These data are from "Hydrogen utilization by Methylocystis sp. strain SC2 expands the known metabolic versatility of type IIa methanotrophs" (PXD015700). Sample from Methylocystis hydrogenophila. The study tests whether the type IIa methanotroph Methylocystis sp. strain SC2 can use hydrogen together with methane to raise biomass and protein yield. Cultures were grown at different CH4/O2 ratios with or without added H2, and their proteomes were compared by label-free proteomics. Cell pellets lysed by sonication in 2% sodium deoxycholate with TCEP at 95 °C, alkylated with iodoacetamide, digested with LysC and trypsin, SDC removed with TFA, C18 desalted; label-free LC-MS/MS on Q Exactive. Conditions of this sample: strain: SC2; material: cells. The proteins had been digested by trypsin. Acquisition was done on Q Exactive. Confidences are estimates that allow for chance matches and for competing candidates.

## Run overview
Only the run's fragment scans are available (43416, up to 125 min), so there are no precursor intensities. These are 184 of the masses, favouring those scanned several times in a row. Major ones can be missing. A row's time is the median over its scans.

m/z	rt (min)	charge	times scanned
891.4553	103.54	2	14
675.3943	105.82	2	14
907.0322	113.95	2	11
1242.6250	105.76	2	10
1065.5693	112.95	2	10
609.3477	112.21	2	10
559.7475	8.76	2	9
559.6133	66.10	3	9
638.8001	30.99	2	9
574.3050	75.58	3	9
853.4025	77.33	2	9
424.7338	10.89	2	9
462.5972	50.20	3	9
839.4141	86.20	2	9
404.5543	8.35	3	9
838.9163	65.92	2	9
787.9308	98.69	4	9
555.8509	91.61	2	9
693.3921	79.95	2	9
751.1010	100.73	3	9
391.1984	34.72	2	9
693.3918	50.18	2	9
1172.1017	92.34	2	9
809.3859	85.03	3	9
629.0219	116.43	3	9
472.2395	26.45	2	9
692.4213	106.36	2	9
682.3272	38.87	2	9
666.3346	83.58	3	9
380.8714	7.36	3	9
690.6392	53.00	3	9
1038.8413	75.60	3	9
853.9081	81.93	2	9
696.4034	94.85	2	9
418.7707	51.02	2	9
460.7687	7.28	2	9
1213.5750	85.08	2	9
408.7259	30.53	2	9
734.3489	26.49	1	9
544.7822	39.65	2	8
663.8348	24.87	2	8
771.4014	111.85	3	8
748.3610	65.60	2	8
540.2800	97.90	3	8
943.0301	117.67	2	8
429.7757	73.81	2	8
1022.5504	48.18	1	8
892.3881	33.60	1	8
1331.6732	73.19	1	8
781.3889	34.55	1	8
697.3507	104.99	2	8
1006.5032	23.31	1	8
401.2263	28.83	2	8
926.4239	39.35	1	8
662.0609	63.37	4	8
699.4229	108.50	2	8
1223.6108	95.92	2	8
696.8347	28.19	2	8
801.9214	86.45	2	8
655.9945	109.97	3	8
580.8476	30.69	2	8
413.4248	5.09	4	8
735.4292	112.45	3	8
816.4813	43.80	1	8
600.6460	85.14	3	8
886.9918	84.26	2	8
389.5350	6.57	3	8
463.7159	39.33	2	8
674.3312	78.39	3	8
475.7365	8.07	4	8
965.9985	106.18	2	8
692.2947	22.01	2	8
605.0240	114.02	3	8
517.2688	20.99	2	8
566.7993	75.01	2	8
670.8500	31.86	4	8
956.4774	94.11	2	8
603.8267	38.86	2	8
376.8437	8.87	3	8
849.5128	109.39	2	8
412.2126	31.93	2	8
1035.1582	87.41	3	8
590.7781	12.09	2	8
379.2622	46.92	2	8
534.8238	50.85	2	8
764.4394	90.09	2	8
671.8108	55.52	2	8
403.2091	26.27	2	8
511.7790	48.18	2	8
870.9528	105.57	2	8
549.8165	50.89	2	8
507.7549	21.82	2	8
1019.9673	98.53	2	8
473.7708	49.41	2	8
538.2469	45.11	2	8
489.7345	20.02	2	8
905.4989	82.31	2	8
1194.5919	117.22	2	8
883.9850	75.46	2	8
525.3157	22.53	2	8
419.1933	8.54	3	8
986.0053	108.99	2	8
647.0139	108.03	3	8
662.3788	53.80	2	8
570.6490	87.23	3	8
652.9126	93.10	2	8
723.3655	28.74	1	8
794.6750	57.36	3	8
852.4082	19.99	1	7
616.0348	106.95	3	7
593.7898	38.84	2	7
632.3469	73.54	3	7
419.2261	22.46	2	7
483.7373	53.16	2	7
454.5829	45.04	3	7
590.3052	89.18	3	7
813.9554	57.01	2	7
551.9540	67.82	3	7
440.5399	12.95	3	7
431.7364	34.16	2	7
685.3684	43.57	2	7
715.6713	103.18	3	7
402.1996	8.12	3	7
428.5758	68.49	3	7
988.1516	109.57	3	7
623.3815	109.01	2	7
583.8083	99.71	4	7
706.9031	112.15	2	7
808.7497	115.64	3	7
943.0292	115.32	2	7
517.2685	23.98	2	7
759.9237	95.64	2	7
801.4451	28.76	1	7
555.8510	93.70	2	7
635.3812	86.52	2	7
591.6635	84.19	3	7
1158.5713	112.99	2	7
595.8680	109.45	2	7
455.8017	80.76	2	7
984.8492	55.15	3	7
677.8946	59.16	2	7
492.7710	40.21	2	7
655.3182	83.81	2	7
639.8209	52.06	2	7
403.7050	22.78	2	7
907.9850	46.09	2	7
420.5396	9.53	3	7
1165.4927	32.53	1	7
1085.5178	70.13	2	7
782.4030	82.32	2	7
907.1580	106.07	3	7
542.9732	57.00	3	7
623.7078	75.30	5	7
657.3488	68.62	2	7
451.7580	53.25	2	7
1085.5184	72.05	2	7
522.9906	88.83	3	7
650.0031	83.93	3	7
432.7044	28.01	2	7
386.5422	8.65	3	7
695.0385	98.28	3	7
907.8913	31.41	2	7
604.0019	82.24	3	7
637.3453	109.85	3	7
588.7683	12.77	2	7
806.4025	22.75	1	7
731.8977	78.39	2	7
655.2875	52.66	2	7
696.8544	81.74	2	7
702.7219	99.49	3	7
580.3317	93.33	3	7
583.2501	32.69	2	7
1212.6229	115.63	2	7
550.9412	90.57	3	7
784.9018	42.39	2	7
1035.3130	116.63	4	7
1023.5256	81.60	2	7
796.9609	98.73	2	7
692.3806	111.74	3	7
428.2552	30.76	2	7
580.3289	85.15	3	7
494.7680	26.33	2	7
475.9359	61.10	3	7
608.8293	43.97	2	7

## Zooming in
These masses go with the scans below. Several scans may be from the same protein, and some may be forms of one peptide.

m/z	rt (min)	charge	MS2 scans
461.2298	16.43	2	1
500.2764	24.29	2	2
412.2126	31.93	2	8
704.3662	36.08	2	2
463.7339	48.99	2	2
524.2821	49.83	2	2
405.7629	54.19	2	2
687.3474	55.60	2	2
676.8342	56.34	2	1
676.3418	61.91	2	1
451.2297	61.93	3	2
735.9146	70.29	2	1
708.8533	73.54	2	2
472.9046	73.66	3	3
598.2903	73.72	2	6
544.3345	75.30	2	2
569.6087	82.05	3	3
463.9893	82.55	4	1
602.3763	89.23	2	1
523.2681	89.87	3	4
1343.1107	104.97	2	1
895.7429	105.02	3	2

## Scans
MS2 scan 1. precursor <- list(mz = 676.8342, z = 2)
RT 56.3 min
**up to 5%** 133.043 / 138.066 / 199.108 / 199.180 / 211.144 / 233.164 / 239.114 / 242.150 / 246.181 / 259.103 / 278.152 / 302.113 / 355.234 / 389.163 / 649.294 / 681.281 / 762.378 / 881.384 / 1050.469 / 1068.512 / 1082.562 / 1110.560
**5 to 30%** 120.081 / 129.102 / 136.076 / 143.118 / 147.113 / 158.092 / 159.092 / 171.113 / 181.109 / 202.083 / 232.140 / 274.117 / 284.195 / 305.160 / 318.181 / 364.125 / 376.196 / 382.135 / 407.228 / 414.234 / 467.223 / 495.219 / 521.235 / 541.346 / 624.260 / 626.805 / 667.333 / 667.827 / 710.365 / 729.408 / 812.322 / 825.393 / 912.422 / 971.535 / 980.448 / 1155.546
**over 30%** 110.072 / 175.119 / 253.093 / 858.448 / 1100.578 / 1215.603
Interpretation: HDEIEGMPLVGR
Estimated confidence: 99%
Protein: DNA-binding transcriptional regulator NtrC (ntrC, A0A3G8M5N9, Methylocystis rosea)
Ion assignments: 110.072 [immonium H]; 253.093 [b2]; 1215.603 [y11]; 858.448 [y8]; 1100.578 [y10]; 175.119 [y1]; 382.135 [b3]; 729.408 [y7]; 971.535 [y9]; 541.346 [y5]; 364.125 [b3-18]; 495.219 [b4]; 667.827 [precursor-18(2+)]; 812.322 [b7]; 624.260 [b5]; 232.140 [y2]; 467.223 [a4]; 158.092 [y1-17]; 681.281 [b6]; 1082.562 [y10-18]; 211.144 [internal PL]
Looks chimeric with: TPSGVSYMLENR, 2+, precursor 677.33. Ions: 199.108 [b2]; 825.393 [y6]; 912.422 [y7]; 1068.512 [y9]; 1155.546 [y10]

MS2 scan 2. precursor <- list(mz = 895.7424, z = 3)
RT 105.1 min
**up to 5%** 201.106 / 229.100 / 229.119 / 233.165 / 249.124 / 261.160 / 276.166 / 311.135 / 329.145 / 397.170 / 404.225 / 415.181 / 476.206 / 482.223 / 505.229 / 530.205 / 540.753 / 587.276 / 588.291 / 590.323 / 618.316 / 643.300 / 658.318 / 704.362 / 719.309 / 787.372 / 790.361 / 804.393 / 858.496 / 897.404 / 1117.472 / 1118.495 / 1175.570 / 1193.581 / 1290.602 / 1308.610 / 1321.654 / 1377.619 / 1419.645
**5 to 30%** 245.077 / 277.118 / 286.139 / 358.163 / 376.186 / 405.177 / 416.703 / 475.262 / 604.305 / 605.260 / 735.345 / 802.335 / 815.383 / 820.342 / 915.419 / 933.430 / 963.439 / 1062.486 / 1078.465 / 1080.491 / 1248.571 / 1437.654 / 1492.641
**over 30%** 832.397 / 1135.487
Interpretation: FEQAEGGTLFLDEIGDMPMEAQTR
Estimated confidence: 99%
Protein: DNA-binding transcriptional regulator NtrC (ntrC, A0A3G8M5N9, Methylocystis rosea)
Ion assignments: 832.397 [y7]; 1135.487 [y10]; 963.439 [y8]; 416.703 [y7(2+)]; 1078.465 [y9]; 475.262 [y4]; 915.419 [b9-18]; 1080.491 [b10]; 604.305 [y5]; 1248.571 [y11]; 933.430 [b9]; 245.077 [internal DE]; 735.345 [y6]; 405.177 [b3]; 358.163 [internal LDE]; 286.139 [internal IGD]; 1062.486 [b10-18]; 376.186 [internal FLD]; 1437.654 [b13]; 277.118 [b2]; 802.335 [b8-18]; 605.260 [b5]; 1492.641 [y13]; 820.342 [b8]; 404.225 [y3]; 1193.581 [b11]; 276.166 [y2]; 229.119 [internal LD]; 201.106 [internal MP-28]; 1308.610 [b12]; 261.160 [internal LF]; 1175.570 [b11-18]; 1377.619 [y12]; 505.229 [internal FLDE]; 249.124 [a2]; 1117.472 [y10-18]; 233.165 [internal LF-28]; 482.223 [y8(2+)]; 1419.645 [b13-18]; 229.100 [internal MP]; 587.276 [y5-17]; 329.145 [internal EQA]; 311.135 [internal EQA-18]; 1290.602 [b12-18]; 415.181 [internal DEIG]

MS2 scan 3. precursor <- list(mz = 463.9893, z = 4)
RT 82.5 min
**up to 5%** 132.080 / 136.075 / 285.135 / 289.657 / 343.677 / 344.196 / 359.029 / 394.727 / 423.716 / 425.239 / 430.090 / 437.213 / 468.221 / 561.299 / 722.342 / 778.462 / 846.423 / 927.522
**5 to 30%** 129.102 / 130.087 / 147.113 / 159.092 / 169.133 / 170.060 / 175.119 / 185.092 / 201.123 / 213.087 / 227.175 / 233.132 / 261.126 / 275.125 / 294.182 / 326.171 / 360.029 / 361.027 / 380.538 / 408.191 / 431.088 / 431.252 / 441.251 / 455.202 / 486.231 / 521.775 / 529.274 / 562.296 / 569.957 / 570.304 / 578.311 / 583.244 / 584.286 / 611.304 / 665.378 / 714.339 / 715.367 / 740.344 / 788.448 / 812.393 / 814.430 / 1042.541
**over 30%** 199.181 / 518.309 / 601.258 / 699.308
Interpretation: ERAEDIPDLVHHFFK
Estimated confidence: 99%
Protein: DNA-binding transcriptional regulator NtrC (ntrC, A0A3G8M5N9, Methylocystis rosea)
Ion assignments: 601.258 [b5]; 570.304 [y9(2+)]; 380.538 [y9(3+)]; 715.367 [y5]; 326.171 [internal DIP]; 714.339 [b6]; 147.113 [y1]; 583.244 [b5-18]; 129.102 [y1-18]; 578.311 [y4]; 521.775 [y8(2+)]; 294.182 [y2]; 441.251 [y3]; 814.430 [y6]; 1042.541 [y8]; 562.296 [internal PDLVH]; 486.231 [b4]; 455.202 [b8-17(2+)]; 130.087 [y1-17]; 927.522 [y7]; 425.239 [internal PDLV]; 561.299 [y9-18(2+)]; 468.221 [b4-18]; 289.657 [y4(2+)]
Looks chimeric with: LLDFFDR, 2+, precursor 463.24. Ions: 175.119 [y1]; 227.175 [b2]; 437.213 [y3]; 584.286 [y4]; 699.308 [y5]; 812.393 [y6]

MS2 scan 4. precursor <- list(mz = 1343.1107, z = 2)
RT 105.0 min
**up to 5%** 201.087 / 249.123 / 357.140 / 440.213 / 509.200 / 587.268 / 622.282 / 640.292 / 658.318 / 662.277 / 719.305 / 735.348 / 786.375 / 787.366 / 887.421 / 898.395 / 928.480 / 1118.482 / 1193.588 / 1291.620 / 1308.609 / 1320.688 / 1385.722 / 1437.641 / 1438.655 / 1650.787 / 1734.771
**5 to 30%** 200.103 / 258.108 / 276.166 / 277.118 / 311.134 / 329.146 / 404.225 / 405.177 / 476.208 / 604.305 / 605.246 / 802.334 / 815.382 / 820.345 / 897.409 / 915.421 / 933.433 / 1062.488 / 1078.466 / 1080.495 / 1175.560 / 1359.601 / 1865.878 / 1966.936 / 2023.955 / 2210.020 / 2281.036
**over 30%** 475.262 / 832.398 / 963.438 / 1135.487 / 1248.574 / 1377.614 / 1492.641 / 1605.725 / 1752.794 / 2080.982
The same neutral mass as scan 2, in a different charge state and at about the same time. The peaks in common include scan 2's y6, y7, y8, y9, y10, y11, y12 and y13.
Interpretation: FEQAEGGTLFLDEIGDMPMEAQTR
Estimated confidence: 99%
Protein: DNA-binding transcriptional regulator NtrC (ntrC, A0A3G8M5N9, Methylocystis rosea)
Ion assignments: 832.398 [y7]; 1135.487 [y10]; 963.438 [y8]; 1752.794 [y15]; 1492.641 [y13]; 1605.725 [y14]; 2080.982 [y19]; 1248.574 [y11]; 475.262 [y4]; 1377.614 [y12]; 1865.878 [y16]; 405.177 [b3]; 915.421 [b9-18]; 1078.466 [y9]; 802.334 [b8-18]; 277.118 [b2]; 604.305 [y5]; 2023.955 [y18]; 404.225 [y3]; 933.433 [b9]; 2210.020 [y20]; 1966.936 [y17]; 476.208 [b4]; 1080.495 [b10]; 1062.488 [b10-18]; 276.166 [y2]; 820.345 [b8]; 329.146 [internal EQA]; 815.382 [y7-17]; 1359.601 [y12-18]; 2281.036 [y21]; 258.108 [internal EQ]; 200.103 [internal QA]; 1175.560 [b11-18]; 311.134 [internal EQA-18]; 249.123 [a2]; 735.348 [y6]; 1193.588 [b11]; 1438.655 [b13+i]; 662.277 [b6]; 1437.641 [b13]; 201.087 [internal AE]; 1308.609 [b12]; 719.305 [b7]; 1734.771 [y15-18]

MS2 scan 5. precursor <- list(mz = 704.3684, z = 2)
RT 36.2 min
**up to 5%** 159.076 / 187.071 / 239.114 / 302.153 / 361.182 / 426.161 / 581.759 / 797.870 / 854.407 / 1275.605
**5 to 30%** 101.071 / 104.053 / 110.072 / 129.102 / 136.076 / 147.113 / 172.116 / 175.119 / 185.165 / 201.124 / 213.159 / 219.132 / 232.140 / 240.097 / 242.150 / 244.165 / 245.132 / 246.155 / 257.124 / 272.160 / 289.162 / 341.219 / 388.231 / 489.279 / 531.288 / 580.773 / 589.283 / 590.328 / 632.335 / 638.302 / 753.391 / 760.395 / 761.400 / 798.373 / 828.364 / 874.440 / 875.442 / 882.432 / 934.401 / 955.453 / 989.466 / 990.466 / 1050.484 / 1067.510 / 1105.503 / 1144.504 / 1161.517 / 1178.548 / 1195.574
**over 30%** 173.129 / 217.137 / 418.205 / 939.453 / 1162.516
Interpretation: VLQQGEYTTVGGR
Estimated confidence: 90%
Protein: DNA-binding transcriptional regulator NtrC (ntrC, A0A3G8M5N9, Methylocystis rosea)
Ion assignments: 939.453 [y9]; 1067.510 [y10]; 589.283 [y11-18(2+)]; 101.071 [immonium Q]; 232.140 [y2]; 185.165 [a2]; 753.391 [y7]; 289.162 [y3]; 175.119 [y1]; 590.328 [y6]; 213.159 [b2]; 1195.574 [y11]; 489.279 [y5]; 1178.548 [y11-17]; 882.432 [y8]; 341.219 [b3]; 1050.484 [y10-17]; 388.231 [y4]; 136.076 [immonium Y]

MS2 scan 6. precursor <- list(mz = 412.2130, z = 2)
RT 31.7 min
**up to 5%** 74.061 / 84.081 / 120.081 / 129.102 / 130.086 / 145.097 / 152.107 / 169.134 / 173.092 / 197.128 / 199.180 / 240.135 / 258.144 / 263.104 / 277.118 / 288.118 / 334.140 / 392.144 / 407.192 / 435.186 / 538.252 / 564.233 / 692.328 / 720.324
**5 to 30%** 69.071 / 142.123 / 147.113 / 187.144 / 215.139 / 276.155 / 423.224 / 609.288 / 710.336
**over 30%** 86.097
Interpretation: ITADFEK
Estimated confidence: 99%
Protein: Hsp20/alpha crystallin family protein (EHO51_08960, A0A3G8M7R9, Methylocystis rosea)
Ion assignments: 86.097 [immonium L/I]; 710.336 [y6]; 609.288 [y5]; 187.144 [a2]; 423.224 [y3]; 215.139 [b2]; 276.155 [y2]; 147.113 [y1]; 120.081 [immonium F]; 538.252 [y4]; 288.118 [internal TAD]; 258.144 [y2-18]; 129.102 [y1-18]; 197.128 [b2-18]; 334.140 [internal ADF]; 277.118 [internal FE]; 130.086 [y1-17]; 84.081 [immonium K-17]; 74.061 [immonium T]; 435.186 [internal TADF]; 173.092 [internal TA]; 392.144 [internal DFE]; 145.097 [internal TA-28]; 263.104 [internal DF]; 692.328 [y6-18]

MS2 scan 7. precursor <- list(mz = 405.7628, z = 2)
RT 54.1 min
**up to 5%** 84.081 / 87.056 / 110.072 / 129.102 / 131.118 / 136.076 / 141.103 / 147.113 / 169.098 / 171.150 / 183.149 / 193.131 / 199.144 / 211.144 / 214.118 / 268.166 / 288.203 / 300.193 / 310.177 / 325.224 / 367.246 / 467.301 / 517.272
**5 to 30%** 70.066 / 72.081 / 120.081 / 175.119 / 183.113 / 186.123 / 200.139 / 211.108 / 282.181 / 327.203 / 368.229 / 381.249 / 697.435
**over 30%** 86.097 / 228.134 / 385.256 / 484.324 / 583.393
Interpretation: LNVVPLR
Estimated confidence: 99%
Protein: DNA-binding transcriptional regulator NtrC (ntrC, A0A3G8M5N9, Methylocystis rosea)
Ion assignments: 86.097 [immonium L/I]; 385.256 [y3]; 228.134 [b2]; 583.393 [y5]; 484.324 [y4]; 175.119 [y1]; 697.435 [y6]; 211.108 [b2-17]; 72.081 [immonium V]; 327.203 [b3]; 368.229 [y3-17]; 200.139 [a2]; 70.066 [immonium P]; 186.123 [internal NV-28]; 214.118 [internal NV]; 183.149 [internal PL-28]; 310.177 [b3-17]; 171.150 [internal VV-28]; 367.246 [y3-18]; 211.144 [internal PL]; 199.144 [internal VV]; 87.056 [immonium N]; 467.301 [y4-17]; 288.203 [y2]

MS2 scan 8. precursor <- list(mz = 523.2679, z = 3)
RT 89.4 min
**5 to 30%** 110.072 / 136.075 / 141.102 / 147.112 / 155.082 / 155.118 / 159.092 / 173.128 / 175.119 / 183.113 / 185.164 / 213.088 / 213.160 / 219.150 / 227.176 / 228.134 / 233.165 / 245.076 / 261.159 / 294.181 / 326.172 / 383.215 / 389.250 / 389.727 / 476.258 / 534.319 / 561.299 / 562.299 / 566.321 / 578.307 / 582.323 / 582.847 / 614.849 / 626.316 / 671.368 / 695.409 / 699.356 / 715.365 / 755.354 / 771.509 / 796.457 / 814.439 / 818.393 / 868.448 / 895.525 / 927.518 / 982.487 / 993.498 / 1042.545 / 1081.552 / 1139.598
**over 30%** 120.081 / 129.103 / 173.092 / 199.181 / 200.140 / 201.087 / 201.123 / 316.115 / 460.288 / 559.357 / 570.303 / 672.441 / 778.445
Relative to scan 3, the neutral mass is about 285.15 Da lighter. The peaks in common include that scan's y1, y2, y4, y5, y6, y7, y8 and y9(2+). Moved by the same mass: scan 3's b4 to 201.087 (b2 here), b5 to 316.115 (b3 here).
Interpretation: AEDIPDLVHHFFK
Estimated confidence: 99%
Protein: DNA-binding transcriptional regulator NtrC (ntrC, A0A3G8M5N9, Methylocystis rosea)
Ion assignments: 570.303 [y9(2+)]; 173.092 [a2]; 120.081 [immonium F]; 201.087 [b2]; 316.115 [b3]; 129.103 [y1-18]; 1139.598 [y9]; 715.365 [y5]; 326.172 [internal DIP]; 147.112 [y1]; 294.181 [y2]; 578.307 [y4]; 110.072 [immonium H]; 1042.545 [y8]; 814.439 [y6]; 562.299 [internal PDLVH]; 927.518 [y7]; 561.299 [y9-18(2+)]; 699.356 [internal PDLVHH]
Looks chimeric with: AGLKPDITVIVATIR, 3+, precursor 522.99. Ions: 175.119 [y1]; 389.250 [y3]; 460.288 [y4]; 559.357 [y5]; 582.323 [b6]; 672.441 [y6]; 695.409 [b7]; 771.509 [y7]; 796.457 [b8]; 895.525 [b9]

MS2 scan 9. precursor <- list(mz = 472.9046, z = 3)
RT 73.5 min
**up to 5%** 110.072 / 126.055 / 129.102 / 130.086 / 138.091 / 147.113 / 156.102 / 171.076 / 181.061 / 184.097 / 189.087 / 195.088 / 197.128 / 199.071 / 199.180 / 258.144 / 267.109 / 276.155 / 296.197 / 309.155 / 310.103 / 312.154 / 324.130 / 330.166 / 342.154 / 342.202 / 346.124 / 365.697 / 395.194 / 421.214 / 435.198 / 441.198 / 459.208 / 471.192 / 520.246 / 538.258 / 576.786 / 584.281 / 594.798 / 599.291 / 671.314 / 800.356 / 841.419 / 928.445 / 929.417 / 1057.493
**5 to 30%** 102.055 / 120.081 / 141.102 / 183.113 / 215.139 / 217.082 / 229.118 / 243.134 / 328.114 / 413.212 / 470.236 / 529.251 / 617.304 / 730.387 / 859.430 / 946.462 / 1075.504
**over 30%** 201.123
Interpretation: DLIESELFGHEK
Estimated confidence: 99%
Protein: DNA-binding transcriptional regulator NtrC (ntrC, A0A3G8M5N9, Methylocystis rosea)
Ion assignments: 201.123 [a2]; 946.462 [y8]; 617.304 [y5]; 215.139 [internal IE-28]; 470.236 [y4]; 229.118 [b2]; 243.134 [internal IE]; 730.387 [y6]; 529.251 [y9-18(2+)]; 1075.504 [y9]; 120.081 [immonium F]; 413.212 [y3]; 217.082 [internal ES]; 102.055 [immonium E]; 859.430 [y7]; 328.114 [internal ESE-18]; 276.155 [y2]; 199.071 [internal ES-18]; 330.166 [internal IES]; 189.087 [internal ES-28]; 594.798 [y10(2+)]; 538.258 [y9(2+)]; 110.072 [immonium H]; 346.124 [internal ESE]; 147.113 [y1]; 258.144 [y2-18]; 342.154 [internal FGH]; 195.088 [internal GH]; 1057.493 [y9-18]; 324.130 [internal GHE]; 365.697 [y6(2+)]; 459.208 [internal IESE]; 421.214 [y7-18(2+)]; 267.109 [internal HE]; 130.086 [y1-17]; 309.155 [y5(2+)]; 129.102 [y1-18]; 312.154 [internal IES-18]; 928.445 [y8-18]; 342.202 [b3]; 599.291 [y5-18]; 841.419 [y7-18]

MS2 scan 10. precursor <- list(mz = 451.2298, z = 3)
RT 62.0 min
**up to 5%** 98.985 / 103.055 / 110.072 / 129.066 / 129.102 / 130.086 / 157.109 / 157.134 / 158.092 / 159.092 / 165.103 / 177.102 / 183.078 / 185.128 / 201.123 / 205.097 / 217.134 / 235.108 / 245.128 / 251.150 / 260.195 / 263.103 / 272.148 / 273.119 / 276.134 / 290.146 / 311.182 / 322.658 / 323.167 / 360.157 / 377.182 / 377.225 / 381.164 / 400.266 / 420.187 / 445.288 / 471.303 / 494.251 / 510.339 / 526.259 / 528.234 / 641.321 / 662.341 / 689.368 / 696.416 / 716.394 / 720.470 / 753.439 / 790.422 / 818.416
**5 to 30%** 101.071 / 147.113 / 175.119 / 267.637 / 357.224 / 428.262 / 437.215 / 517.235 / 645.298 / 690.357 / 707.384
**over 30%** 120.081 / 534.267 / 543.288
Interpretation: RSLADFQPFDR
Estimated confidence: 99%
Protein: Hsp20/alpha crystallin family protein (EHO51_08960, A0A3G8M7R9, Methylocystis rosea)
Ion assignments: 120.081 [immonium F]; 543.288 [b5]; 534.267 [y4]; 175.119 [y1]; 690.357 [b6]; 267.637 [y4(2+)]; 101.071 [immonium Q]; 645.298 [y5-17]; 428.262 [b4]; 437.215 [y3]; 357.224 [b3]; 517.235 [y4-17]; 235.108 [internal DF-28]; 290.146 [y2]; 818.416 [b7]; 322.658 [y5-18(2+)]; 217.134 [internal PF-28]; 790.422 [a7]; 157.134 [internal LA-28]; 526.259 [b5-17]; 400.266 [a4]; 276.134 [internal FQ]; 420.187 [y3-17]; 273.119 [y2-17]; 245.128 [internal PF]; 201.123 [internal SL]; 263.103 [internal DF]; 158.092 [y1-17]; 185.128 [internal LA]; 272.148 [b5(2+)]; 157.109 [y1-18]; 360.157 [internal PFD]

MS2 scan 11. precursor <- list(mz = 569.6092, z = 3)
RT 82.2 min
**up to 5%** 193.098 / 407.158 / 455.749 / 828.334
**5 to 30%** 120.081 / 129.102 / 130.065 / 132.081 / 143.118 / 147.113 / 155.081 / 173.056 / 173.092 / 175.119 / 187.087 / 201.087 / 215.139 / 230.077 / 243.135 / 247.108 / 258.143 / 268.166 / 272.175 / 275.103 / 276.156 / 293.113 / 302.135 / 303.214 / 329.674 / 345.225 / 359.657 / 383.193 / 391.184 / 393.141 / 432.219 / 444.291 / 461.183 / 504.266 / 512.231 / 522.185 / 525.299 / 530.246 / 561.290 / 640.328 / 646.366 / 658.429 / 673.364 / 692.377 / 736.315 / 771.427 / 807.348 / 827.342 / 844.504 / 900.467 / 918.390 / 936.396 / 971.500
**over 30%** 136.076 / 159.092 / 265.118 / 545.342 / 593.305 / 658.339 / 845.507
Interpretation: DGGYEITAELPGLDEK
Estimated confidence: 99%
Protein: Hsp20/alpha crystallin family protein (EHO51_08960, A0A3G8M7R9, Methylocystis rosea)
Ion assignments: 658.339 [y6]; 136.076 [immonium Y]; 383.193 [internal PGLD]; 329.674 [y6(2+)]; 561.290 [y5]; 522.185 [b5]; 276.156 [y2]; 771.427 [y7]; 187.087 [y3-18(2+)]; 258.143 [y2-18]; 391.184 [y3]; 512.231 [internal PGLDE]; 129.102 [y1-18]; 900.467 [y8]; 230.077 [b3]; 807.348 [b8]; 640.328 [y6-18]; 504.266 [y4]; 393.141 [b4]; 971.500 [y9]; 173.056 [b2]; 736.315 [b7]; 302.135 [internal TAE]; 918.390 [b9-18]; 268.166 [internal LPG]; 147.113 [y1]; 936.396 [b9]; 407.158 [internal GGYE]

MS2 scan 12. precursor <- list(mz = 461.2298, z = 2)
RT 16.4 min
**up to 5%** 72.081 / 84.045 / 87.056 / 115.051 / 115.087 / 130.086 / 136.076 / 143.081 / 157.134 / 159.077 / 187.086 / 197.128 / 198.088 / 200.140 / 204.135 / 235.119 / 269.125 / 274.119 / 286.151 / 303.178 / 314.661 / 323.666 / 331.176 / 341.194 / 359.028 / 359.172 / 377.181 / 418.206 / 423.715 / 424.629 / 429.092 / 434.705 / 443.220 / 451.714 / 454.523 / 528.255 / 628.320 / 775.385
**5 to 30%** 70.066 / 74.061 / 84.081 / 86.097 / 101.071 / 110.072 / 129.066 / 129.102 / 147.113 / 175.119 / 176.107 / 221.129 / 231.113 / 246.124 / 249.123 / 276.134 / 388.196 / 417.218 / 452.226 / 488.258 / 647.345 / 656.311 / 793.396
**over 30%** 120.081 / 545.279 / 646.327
Interpretation: GAFTGANQR
Estimated confidence: 99%
Protein: DNA-binding transcriptional regulator NtrC (ntrC, A0A3G8M5N9, Methylocystis rosea)
Ion assignments: 120.081 [immonium F]; 545.279 [y5]; 646.327 [y6]; 101.071 [a2]; 388.196 [y7-18(2+)]; 221.129 [internal FT-28]; 249.123 [internal FT]; 129.066 [b2]; 175.119 [y1]; 276.134 [b3]; 488.258 [y4]; 452.226 [precursor-18(2+)]; 793.396 [y7]; 74.061 [immonium T]; 231.113 [internal FT-18]; 417.218 [y3]; 84.045 [immonium Q-17]; 303.178 [y2]; 323.666 [y6(2+)]; 377.181 [b4]; 775.385 [y7-18]; 423.715 [y8-18(2+)]; 159.077 [internal TG]; 528.255 [y5-17]; 87.056 [immonium N]; 286.151 [y2-17]; 628.320 [y6-18]; 314.661 [y6-18(2+)]; 359.172 [b4-18]

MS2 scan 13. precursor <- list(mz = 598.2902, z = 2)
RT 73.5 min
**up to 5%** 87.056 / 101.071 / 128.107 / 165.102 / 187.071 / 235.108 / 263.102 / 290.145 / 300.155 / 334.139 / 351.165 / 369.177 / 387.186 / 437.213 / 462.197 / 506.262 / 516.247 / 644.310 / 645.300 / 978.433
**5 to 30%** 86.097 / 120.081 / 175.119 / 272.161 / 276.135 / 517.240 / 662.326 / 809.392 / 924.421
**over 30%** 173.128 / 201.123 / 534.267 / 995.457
Against scan 10, this peptide measures about 156.10 Da lighter. Shared peaks include that scan's y1, y2, y3 and y4. Moved by the same mass: that scan's b3 to 201.123 (b2 here), b4 to 272.161 (b3 here), b5 to 387.186 (b4 here).
Interpretation: SLADFQPFDR
Estimated confidence: 99%
Protein: Hsp20/alpha crystallin family protein (EHO51_08960, A0A3G8M7R9, Methylocystis rosea)
Ion assignments: 173.128 [a2]; 534.267 [y4]; 995.457 [y8]; 201.123 [b2]; 809.392 [y6]; 924.421 [y7]; 175.119 [y1]; 86.097 [immonium L/I]; 120.081 [immonium F]; 272.161 [b3]; 276.135 [internal FQ]; 517.240 [y4-17]; 387.186 [b4]; 334.139 [internal ADF]; 235.108 [internal DF-28]; 978.433 [y8-17]; 437.213 [y3]; 516.247 [b5-18]; 290.145 [y2]; 369.177 [b4-18]; 101.071 [immonium Q]; 300.155 [internal LAD]; 263.102 [internal DF]; 187.071 [internal AD]; 462.197 [internal ADFQ]

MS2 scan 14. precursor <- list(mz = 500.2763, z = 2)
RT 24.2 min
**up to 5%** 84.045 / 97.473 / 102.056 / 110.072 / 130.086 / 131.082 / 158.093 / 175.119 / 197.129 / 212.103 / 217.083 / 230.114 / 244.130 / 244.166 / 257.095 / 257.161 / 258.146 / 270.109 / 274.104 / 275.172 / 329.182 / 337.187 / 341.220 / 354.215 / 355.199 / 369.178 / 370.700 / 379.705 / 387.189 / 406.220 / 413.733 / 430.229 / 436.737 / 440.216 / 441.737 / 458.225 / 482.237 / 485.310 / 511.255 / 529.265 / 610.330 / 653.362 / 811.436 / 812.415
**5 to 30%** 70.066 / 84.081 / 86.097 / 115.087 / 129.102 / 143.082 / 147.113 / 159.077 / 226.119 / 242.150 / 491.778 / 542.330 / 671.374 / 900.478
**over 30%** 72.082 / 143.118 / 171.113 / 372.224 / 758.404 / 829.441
Interpretation: VAASEGLPQK
Estimated confidence: 99%
Protein: DNA-binding transcriptional regulator NtrC (ntrC, A0A3G8M5N9, Methylocystis rosea)
Ion assignments: 72.082 [immonium V]; 171.113 [b2]; 372.224 [y3]; 143.118 [a2]; 829.441 [y8]; 758.404 [y7]; 900.478 [y9]; 542.330 [y5]; 226.119 [internal PQ]; 671.374 [y6]; 242.150 [b3]; 147.113 [y1]; 70.066 [immonium P]; 129.102 [y1-18]; 159.077 [internal AS]; 86.097 [immonium L/I]; 84.081 [immonium K-17]; 115.087 [internal AA-28]; 143.082 [internal AA]; 131.082 [internal AS-28]; 130.086 [y1-17]; 485.310 [y4]; 354.215 [y3-18]; 217.083 [internal SE]; 811.436 [y8-18]; 440.216 [b5-18]; 430.229 [a5]; 102.056 [immonium E]; 275.172 [y2]; 355.199 [y3-17]; 274.104 [internal SEG]; 406.220 [y8-18(2+)]; 329.182 [b4]; 441.737 [y9-18(2+)]; 370.700 [y7-18(2+)]; 230.114 [internal AAS]; 653.362 [y6-18]; 257.161 [y2-18]; 258.146 [y2-17]; 458.225 [b5]; 379.705 [y7(2+)]; 84.045 [immonium E-18]; 387.189 [internal SEGL]; 212.103 [internal AAS-18]; 812.415 [y8-17]

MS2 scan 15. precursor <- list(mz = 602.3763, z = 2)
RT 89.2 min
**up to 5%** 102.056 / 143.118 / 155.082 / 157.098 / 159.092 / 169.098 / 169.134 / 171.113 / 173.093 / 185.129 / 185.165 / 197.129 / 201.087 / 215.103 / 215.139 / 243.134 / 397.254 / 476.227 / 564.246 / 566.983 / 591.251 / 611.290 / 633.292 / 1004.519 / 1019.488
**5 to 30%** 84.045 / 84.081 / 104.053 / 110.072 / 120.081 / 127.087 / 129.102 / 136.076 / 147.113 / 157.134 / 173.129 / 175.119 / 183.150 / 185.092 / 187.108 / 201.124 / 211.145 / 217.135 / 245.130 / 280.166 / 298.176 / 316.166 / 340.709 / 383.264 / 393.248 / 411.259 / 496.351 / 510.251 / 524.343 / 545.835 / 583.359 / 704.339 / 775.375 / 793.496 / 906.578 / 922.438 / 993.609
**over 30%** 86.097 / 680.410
Interpretation: LPSILPPLTPR
Estimated confidence: 99%
Protein: ATPase AAA (LMG27198_11780, A0A9W6GSF8, Methylocystis echinoides)
Ion assignments: 680.410 [y6]; 86.097 [immonium L/I]; 411.259 [b4]; 298.176 [b3]; 793.496 [y7]; 993.609 [y9]; 340.709 [y6(2+)]; 280.166 [b3-18]; 175.119 [y1]; 383.264 [a4]; 183.150 [a2]; 185.092 [internal PS]; 496.351 [a5]; 393.248 [b4-18]; 211.145 [b2]; 524.343 [b5]; 201.124 [internal SI]; 583.359 [y5]; 173.129 [internal SI-28]; 906.578 [y8]; 545.835 [y10(2+)]; 215.139 [internal LT]; 397.254 [y7(2+)]; 197.129 [internal LT-18]; 157.098 [internal PS-28]
Looks chimeric with: LAPFALDWDR, 2+, precursor 602.31. Ions: 185.129 [b2]; 476.227 [y3]; 591.251 [y4]; 704.339 [y5]; 775.375 [y6]; 922.438 [y7]

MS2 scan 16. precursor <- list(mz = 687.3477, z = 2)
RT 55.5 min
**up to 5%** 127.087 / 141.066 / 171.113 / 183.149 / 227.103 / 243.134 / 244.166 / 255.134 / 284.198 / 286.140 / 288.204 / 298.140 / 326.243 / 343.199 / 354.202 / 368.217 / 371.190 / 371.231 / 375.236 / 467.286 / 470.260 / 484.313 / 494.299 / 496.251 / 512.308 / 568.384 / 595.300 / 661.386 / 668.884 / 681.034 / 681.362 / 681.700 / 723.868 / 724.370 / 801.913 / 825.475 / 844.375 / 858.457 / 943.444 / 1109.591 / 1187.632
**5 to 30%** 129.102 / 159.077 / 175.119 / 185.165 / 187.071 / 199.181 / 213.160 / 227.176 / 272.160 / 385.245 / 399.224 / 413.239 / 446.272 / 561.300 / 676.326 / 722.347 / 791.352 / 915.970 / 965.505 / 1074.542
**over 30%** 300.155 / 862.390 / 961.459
Interpretation: GEILVADDDASIR
Estimated confidence: 99%
Protein: DNA-binding transcriptional regulator NtrC (ntrC, A0A3G8M5N9, Methylocystis rosea)
Ion assignments: 862.390 [y8]; 961.459 [y9]; 300.155 [b3]; 791.352 [y7]; 1074.542 [y10]; 187.071 [b2]; 413.239 [b4]; 446.272 [y4]; 676.326 [y6]; 561.300 [y5]; 272.160 [a3]; 399.224 [internal LVAD]; 185.165 [internal LV-28]; 227.176 [internal IL]; 175.119 [y1]; 385.245 [a4]; 199.181 [internal IL-28]; 213.160 [internal LV]; 159.077 [a2]; 286.140 [internal VAD]; 512.308 [b5]; 375.236 [y3]; 484.313 [a5]; 1187.632 [y11]; 288.204 [y2]; 243.134 [internal EI]; 844.375 [y8-18]; 171.113 [internal VA]; 326.243 [internal ILV]; 943.444 [y9-18]; 284.198 [internal LVA]; 494.299 [b5-18]

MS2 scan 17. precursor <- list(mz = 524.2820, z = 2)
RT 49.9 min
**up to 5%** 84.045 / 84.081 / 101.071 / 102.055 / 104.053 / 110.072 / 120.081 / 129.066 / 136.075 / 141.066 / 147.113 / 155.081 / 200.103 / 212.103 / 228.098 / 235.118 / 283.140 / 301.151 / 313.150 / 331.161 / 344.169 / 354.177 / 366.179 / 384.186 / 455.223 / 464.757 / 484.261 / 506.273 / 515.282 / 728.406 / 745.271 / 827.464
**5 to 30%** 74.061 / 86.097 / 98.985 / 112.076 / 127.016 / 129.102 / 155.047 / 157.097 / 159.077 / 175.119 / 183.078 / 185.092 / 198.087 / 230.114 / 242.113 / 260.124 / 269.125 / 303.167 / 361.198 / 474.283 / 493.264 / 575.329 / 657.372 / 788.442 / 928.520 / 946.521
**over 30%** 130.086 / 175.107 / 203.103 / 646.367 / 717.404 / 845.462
Interpretation: TTGAAATLWR
Estimated confidence: 99%
Protein: DNA-binding transcriptional regulator NtrC (ntrC, A0A3G8M5N9, Methylocystis rosea)
Ion assignments: 845.462 [y8]; 175.107 [a2]; 717.404 [y6]; 646.367 [y5]; 203.103 [b2]; 575.329 [y4]; 242.113 [b3-18]; 788.442 [y7]; 86.097 [immonium L/I]; 185.092 [b2-18]; 74.061 [a1]; 159.077 [internal TG]; 260.124 [b3]; 230.114 [internal TGA]; 361.198 [y2]; 175.119 [y1]; 474.283 [y3]; 303.167 [a4]; 101.071 [internal GA-28]; 200.103 [internal GAA]; 331.161 [b4]; 384.186 [b5-18]; 344.169 [y2-17]; 313.150 [b4-18]; 515.282 [precursor-18(2+)]; 301.151 [internal TGAA]; 129.066 [internal GA]; 464.757 [y9-18(2+)]; 141.066 [internal TG-18]; 455.223 [b6-18]; 212.103 [internal TGA-18]

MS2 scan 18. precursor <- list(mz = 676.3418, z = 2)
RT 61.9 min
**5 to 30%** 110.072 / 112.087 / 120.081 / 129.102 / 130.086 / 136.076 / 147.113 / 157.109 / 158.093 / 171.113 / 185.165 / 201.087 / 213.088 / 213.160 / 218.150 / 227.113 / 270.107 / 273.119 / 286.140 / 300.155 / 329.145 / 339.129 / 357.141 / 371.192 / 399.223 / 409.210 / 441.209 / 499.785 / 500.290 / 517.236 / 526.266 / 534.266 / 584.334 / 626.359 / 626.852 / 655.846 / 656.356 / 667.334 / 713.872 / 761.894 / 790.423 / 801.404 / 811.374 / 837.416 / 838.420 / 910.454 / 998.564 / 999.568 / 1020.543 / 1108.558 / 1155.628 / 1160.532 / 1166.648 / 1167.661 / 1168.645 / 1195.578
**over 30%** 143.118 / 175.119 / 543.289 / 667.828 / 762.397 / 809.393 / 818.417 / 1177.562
The same neutral mass as scan 10, in a different charge state and at about the same time. The peaks in common include that scan's b5, b7, y1 and y4.
Interpretation: RSLADFQPFDR
Estimated confidence: 99%
Protein: Hsp20/alpha crystallin family protein (EHO51_08960, A0A3G8M7R9, Methylocystis rosea)
Ion assignments: 175.119 [y1]; 543.289 [b5]; 667.828 [precursor-17(2+)]; 809.393 [y6]; 1177.562 [b10]; 818.417 [b7]; 300.155 [internal LAD]; 667.334 [precursor-18(2+)]; 1195.578 [y10]; 517.236 [y4-17]; 157.109 [y1-18]; 534.266 [y4]; 526.266 [b5-17]; 120.081 [immonium F]; 112.087 [immonium R-17]; 790.423 [a7]; 158.093 [y1-17]; 1160.532 [b10-17]; 227.113 [b2-17]; 273.119 [y2-17]

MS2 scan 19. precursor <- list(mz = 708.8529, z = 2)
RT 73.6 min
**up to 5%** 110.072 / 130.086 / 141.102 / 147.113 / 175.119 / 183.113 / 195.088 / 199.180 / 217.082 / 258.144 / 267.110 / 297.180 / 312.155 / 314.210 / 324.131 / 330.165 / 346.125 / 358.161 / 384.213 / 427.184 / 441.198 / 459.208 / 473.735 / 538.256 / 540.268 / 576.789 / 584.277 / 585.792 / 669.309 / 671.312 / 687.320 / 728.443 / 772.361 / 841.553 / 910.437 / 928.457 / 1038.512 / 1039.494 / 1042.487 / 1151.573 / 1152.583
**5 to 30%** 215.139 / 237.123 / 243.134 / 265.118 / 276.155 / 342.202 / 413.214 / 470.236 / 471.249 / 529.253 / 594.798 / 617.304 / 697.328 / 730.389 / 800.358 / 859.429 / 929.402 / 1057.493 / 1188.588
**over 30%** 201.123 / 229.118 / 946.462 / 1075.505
The same neutral mass as scan 9, at another charge and at about the same time. Recurring here: that scan's y4, y5, y6, y7, y8, y9, y9(2+) and y10(2+).
Interpretation: DLIESELFGHEK
Estimated confidence: 99%
Protein: DNA-binding transcriptional regulator NtrC (ntrC, A0A3G8M5N9, Methylocystis rosea)
Ion assignments: 229.118 [b2]; 201.123 [a2]; 1075.505 [y9]; 946.462 [y8]; 470.236 [y4]; 1188.588 [y10]; 617.304 [y5]; 342.202 [b3]; 243.134 [internal IE]; 730.389 [y6]; 1057.493 [y9-18]; 859.429 [y7]; 215.139 [internal IE-28]; 594.798 [y10(2+)]; 413.214 [y3]; 471.249 [b4]; 529.253 [y9-18(2+)]; 276.155 [y2]; 538.256 [y9(2+)]; 928.457 [y8-18]; 330.165 [internal IES]; 147.113 [y1]; 314.210 [a3]; 473.735 [y8(2+)]; 258.144 [y2-18]; 324.131 [internal GHE]; 585.792 [y10-18(2+)]; 540.268 [b5-18]; 669.309 [b6-18]; 459.208 [internal IESE]; 267.110 [internal HE]; 110.072 [immonium H]; 687.320 [b6]; 217.082 [internal ES]; 195.088 [internal GH]; 346.125 [internal ESE]; 130.086 [y1-17]; 312.155 [internal IES-18]

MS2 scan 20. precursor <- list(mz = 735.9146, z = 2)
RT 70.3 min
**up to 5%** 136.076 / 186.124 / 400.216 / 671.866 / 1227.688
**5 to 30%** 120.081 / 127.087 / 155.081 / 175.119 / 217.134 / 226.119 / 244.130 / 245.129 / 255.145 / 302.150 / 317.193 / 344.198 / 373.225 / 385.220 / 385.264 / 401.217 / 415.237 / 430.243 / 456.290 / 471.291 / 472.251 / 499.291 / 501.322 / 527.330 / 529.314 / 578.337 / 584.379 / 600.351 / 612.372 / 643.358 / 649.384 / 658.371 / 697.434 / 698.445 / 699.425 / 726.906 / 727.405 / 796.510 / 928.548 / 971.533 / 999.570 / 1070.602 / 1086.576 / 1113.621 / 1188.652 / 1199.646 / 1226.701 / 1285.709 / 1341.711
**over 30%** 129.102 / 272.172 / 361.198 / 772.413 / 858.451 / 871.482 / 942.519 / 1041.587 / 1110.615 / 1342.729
Interpretation: KGPFVAVNMAAIPR
Estimated confidence: 99%
Protein: DNA-binding transcriptional regulator NtrC (ntrC, A0A3G8M5N9, Methylocystis rosea)
Ion assignments: 942.519 [y9]; 1342.729 [y13]; 871.482 [y8]; 772.413 [y7]; 1041.587 [y10]; 272.172 [y2]; 529.314 [b5]; 727.405 [precursor-17(2+)]; 245.129 [internal PF]; 302.150 [internal GPF]; 344.198 [internal PFV]; 1188.652 [y11]; 175.119 [y1]; 643.358 [y12(2+)]; 501.322 [a5]; 401.217 [internal GPFV]; 255.145 [y2-17]; 217.134 [internal PF-28]; 527.330 [y5]; 600.351 [b6]; 155.081 [internal GP]; 1285.709 [y12]; 658.371 [y6]; 415.237 [internal PFVA]; 726.906 [precursor-18(2+)]; 456.290 [y4]; 120.081 [immonium F]; 699.425 [b7]; 430.243 [b4]; 127.087 [internal GP-28]; 1086.576 [b11]; 671.866 [y13(2+)]; 186.124 [b2]

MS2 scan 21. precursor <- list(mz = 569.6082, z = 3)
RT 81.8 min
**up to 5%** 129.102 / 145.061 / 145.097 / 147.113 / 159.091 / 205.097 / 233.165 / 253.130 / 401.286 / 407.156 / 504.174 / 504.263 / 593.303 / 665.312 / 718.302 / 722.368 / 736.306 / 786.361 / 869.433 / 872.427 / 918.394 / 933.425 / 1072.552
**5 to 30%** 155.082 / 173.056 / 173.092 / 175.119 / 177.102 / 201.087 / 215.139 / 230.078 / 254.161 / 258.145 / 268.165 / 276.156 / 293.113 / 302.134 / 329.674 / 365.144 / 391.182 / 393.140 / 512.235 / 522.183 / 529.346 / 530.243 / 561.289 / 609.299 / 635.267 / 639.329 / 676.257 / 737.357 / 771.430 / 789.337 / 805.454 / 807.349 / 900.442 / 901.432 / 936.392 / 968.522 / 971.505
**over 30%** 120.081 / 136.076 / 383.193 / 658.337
The same precursor as scan 11 and at about the same time. Recurring here: that scan's y2, y3, y4, y5, y6, y6(2+), y7 and y9.
Interpretation: DGGYEITAELPGLDEK
Estimated confidence: 99%
Protein: Hsp20/alpha crystallin family protein (EHO51_08960, A0A3G8M7R9, Methylocystis rosea)
Ion assignments: 658.337 [y6]; 136.076 [immonium Y]; 383.193 [internal PGLD]; 329.674 [y6(2+)]; 561.289 [y5]; 522.183 [b5]; 276.156 [y2]; 258.145 [y2-18]; 771.430 [y7]; 512.235 [internal PGLDE]; 201.087 [internal AE]; 173.092 [internal TA]; 391.182 [y3]; 155.082 [internal PG]; 302.134 [internal TAE]; 393.140 [b4]; 215.139 [internal IT]; 293.113 [internal YE]; 807.349 [b8]; 789.337 [b8-18]; 635.267 [b6]; 268.165 [internal LPG]; 173.056 [b2]; 365.144 [a4]; 936.392 [b9]; 971.505 [y9]; 230.078 [b3]; 147.113 [y1]; 718.302 [b7-18]; 504.174 [b5-18]; 504.263 [y4]; 129.102 [y1-18]; 145.061 [a2]; 407.156 [internal GGYE]; 145.097 [internal TA-28]; 1072.552 [y10]

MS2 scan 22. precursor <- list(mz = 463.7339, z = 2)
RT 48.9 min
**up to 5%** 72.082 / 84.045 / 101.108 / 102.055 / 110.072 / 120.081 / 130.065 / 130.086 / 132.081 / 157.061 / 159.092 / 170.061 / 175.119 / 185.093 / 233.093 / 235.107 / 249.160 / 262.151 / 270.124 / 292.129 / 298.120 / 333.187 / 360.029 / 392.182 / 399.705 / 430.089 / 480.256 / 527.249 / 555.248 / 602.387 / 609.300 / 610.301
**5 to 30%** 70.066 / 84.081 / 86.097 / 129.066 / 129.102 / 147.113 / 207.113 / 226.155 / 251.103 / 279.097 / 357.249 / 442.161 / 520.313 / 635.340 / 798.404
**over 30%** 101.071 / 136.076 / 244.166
Interpretation: GAYDYLPK
Estimated confidence: 99%
Protein: DNA-binding transcriptional regulator NtrC (ntrC, A0A3G8M5N9, Methylocystis rosea)
Ion assignments: 136.076 [immonium Y]; 244.166 [y2]; 101.071 [a2]; 635.340 [y5]; 129.066 [b2]; 798.404 [y6]; 520.313 [y4]; 279.097 [internal YD]; 442.161 [internal YDY]; 147.113 [y1]; 86.097 [immonium L/I]; 226.155 [y2-18]; 129.102 [y1-18]; 70.066 [immonium P]; 357.249 [y3]; 251.103 [internal YD-28]; 207.113 [internal AY-28]; 84.081 [immonium K-17]; 399.705 [y6(2+)]; 130.086 [y1-17]; 392.182 [internal DYL]; 555.248 [internal YDYL]; 101.108 [immonium K]; 292.129 [b3]; 235.107 [internal AY]

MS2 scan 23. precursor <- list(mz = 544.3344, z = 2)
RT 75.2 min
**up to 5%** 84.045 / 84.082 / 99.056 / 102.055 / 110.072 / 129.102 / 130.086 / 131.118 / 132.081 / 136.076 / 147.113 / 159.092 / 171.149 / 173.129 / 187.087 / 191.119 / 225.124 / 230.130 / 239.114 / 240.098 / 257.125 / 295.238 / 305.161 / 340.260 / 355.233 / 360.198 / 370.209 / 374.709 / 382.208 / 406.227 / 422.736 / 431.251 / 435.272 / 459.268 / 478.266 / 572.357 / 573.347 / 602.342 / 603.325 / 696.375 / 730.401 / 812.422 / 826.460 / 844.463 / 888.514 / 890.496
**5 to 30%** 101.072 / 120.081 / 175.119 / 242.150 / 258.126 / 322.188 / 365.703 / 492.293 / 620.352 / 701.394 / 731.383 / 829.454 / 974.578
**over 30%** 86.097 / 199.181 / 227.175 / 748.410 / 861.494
Interpretation: ILIQQGLFR
Estimated confidence: 99%
Protein: DNA-binding transcriptional regulator NtrC (ntrC, A0A3G8M5N9, Methylocystis rosea)
Ion assignments: 86.097 [immonium L/I]; 199.181 [a2]; 861.494 [y7]; 227.175 [b2]; 748.410 [y6]; 620.352 [y5]; 492.293 [y4]; 974.578 [y8]; 242.150 [internal IQ]; 731.383 [y6-17]; 120.081 [immonium F]; 175.119 [y1]; 322.188 [y2]; 101.072 [immonium Q]; 374.709 [y6(2+)]; 431.251 [y7(2+)]; 603.325 [y5-17]; 340.260 [b3]; 84.045 [immonium Q-17]; 422.736 [y7-17(2+)]; 355.233 [internal LIQ]; 844.463 [y7-17]; 370.209 [internal IQQ]; 257.125 [internal QQ]; 435.272 [y3]; 305.161 [y2-17]

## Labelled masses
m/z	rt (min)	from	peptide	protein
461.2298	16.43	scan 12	GAFTGANQR	ntrC
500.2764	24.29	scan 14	VAASEGLPQK	ntrC
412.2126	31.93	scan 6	ITADFEK	Hsp20/alpha crystallin family protein (A0A3G8M7R9)
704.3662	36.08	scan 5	VLQQGEYTTVGGR	ntrC
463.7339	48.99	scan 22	GAYDYLPK	ntrC
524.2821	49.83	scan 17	TTGAAATLWR	ntrC
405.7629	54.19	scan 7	LNVVPLR	ntrC
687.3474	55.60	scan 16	GEILVADDDASIR	ntrC
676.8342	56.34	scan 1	HDEIEGMPLVGR	ntrC
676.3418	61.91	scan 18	RSLADFQPFDR	Hsp20/alpha crystallin family protein (A0A3G8M7R9)
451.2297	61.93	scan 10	RSLADFQPFDR	Hsp20/alpha crystallin family protein (A0A3G8M7R9)
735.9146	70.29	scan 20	KGPFVAVNMAAIPR	ntrC
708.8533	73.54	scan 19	DLIESELFGHEK	ntrC
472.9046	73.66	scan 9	DLIESELFGHEK	ntrC
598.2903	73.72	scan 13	SLADFQPFDR	Hsp20/alpha crystallin family protein (A0A3G8M7R9)
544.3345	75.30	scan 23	ILIQQGLFR	ntrC
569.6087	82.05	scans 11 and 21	DGGYEITAELPGLDEK	Hsp20/alpha crystallin family protein (A0A3G8M7R9)
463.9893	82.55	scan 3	ERAEDIPDLVHHFFK	ntrC
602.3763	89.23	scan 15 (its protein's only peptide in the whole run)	LPSILPPLTPR	ATPase AAA (A0A9W6GSF8) (rests on one peptide)
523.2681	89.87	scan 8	AEDIPDLVHHFFK	ntrC
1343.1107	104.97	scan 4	FEQAEGGTLFLDEIGDMPMEAQTR	ntrC
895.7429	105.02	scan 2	FEQAEGGTLFLDEIGDMPMEAQTR	ntrC

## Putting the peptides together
- Scans 1, 2, 3, 4, 5, 7, 8, 9, 12, 14, 16, 17, 19, 20, 22 and 23: 14 peptides of DNA-binding transcriptional regulator NtrC (ntrC, A0A3G8M5N9, Methylocystis rosea). These scans cover residues 4-16, 32-41, 97-104, 131-142, 188-222, 227-250, 254-266, 285-293, 300-306 and 312-336 of its 490 residues.
- Scans 6, 10, 11, 13, 18 and 21: 4 peptides of Hsp20/alpha crystallin family protein (EHO51_08960, A0A3G8M7R9, Methylocystis rosea). These scans cover residues 43-53, 68-83 and 136-142 of its 167 residues.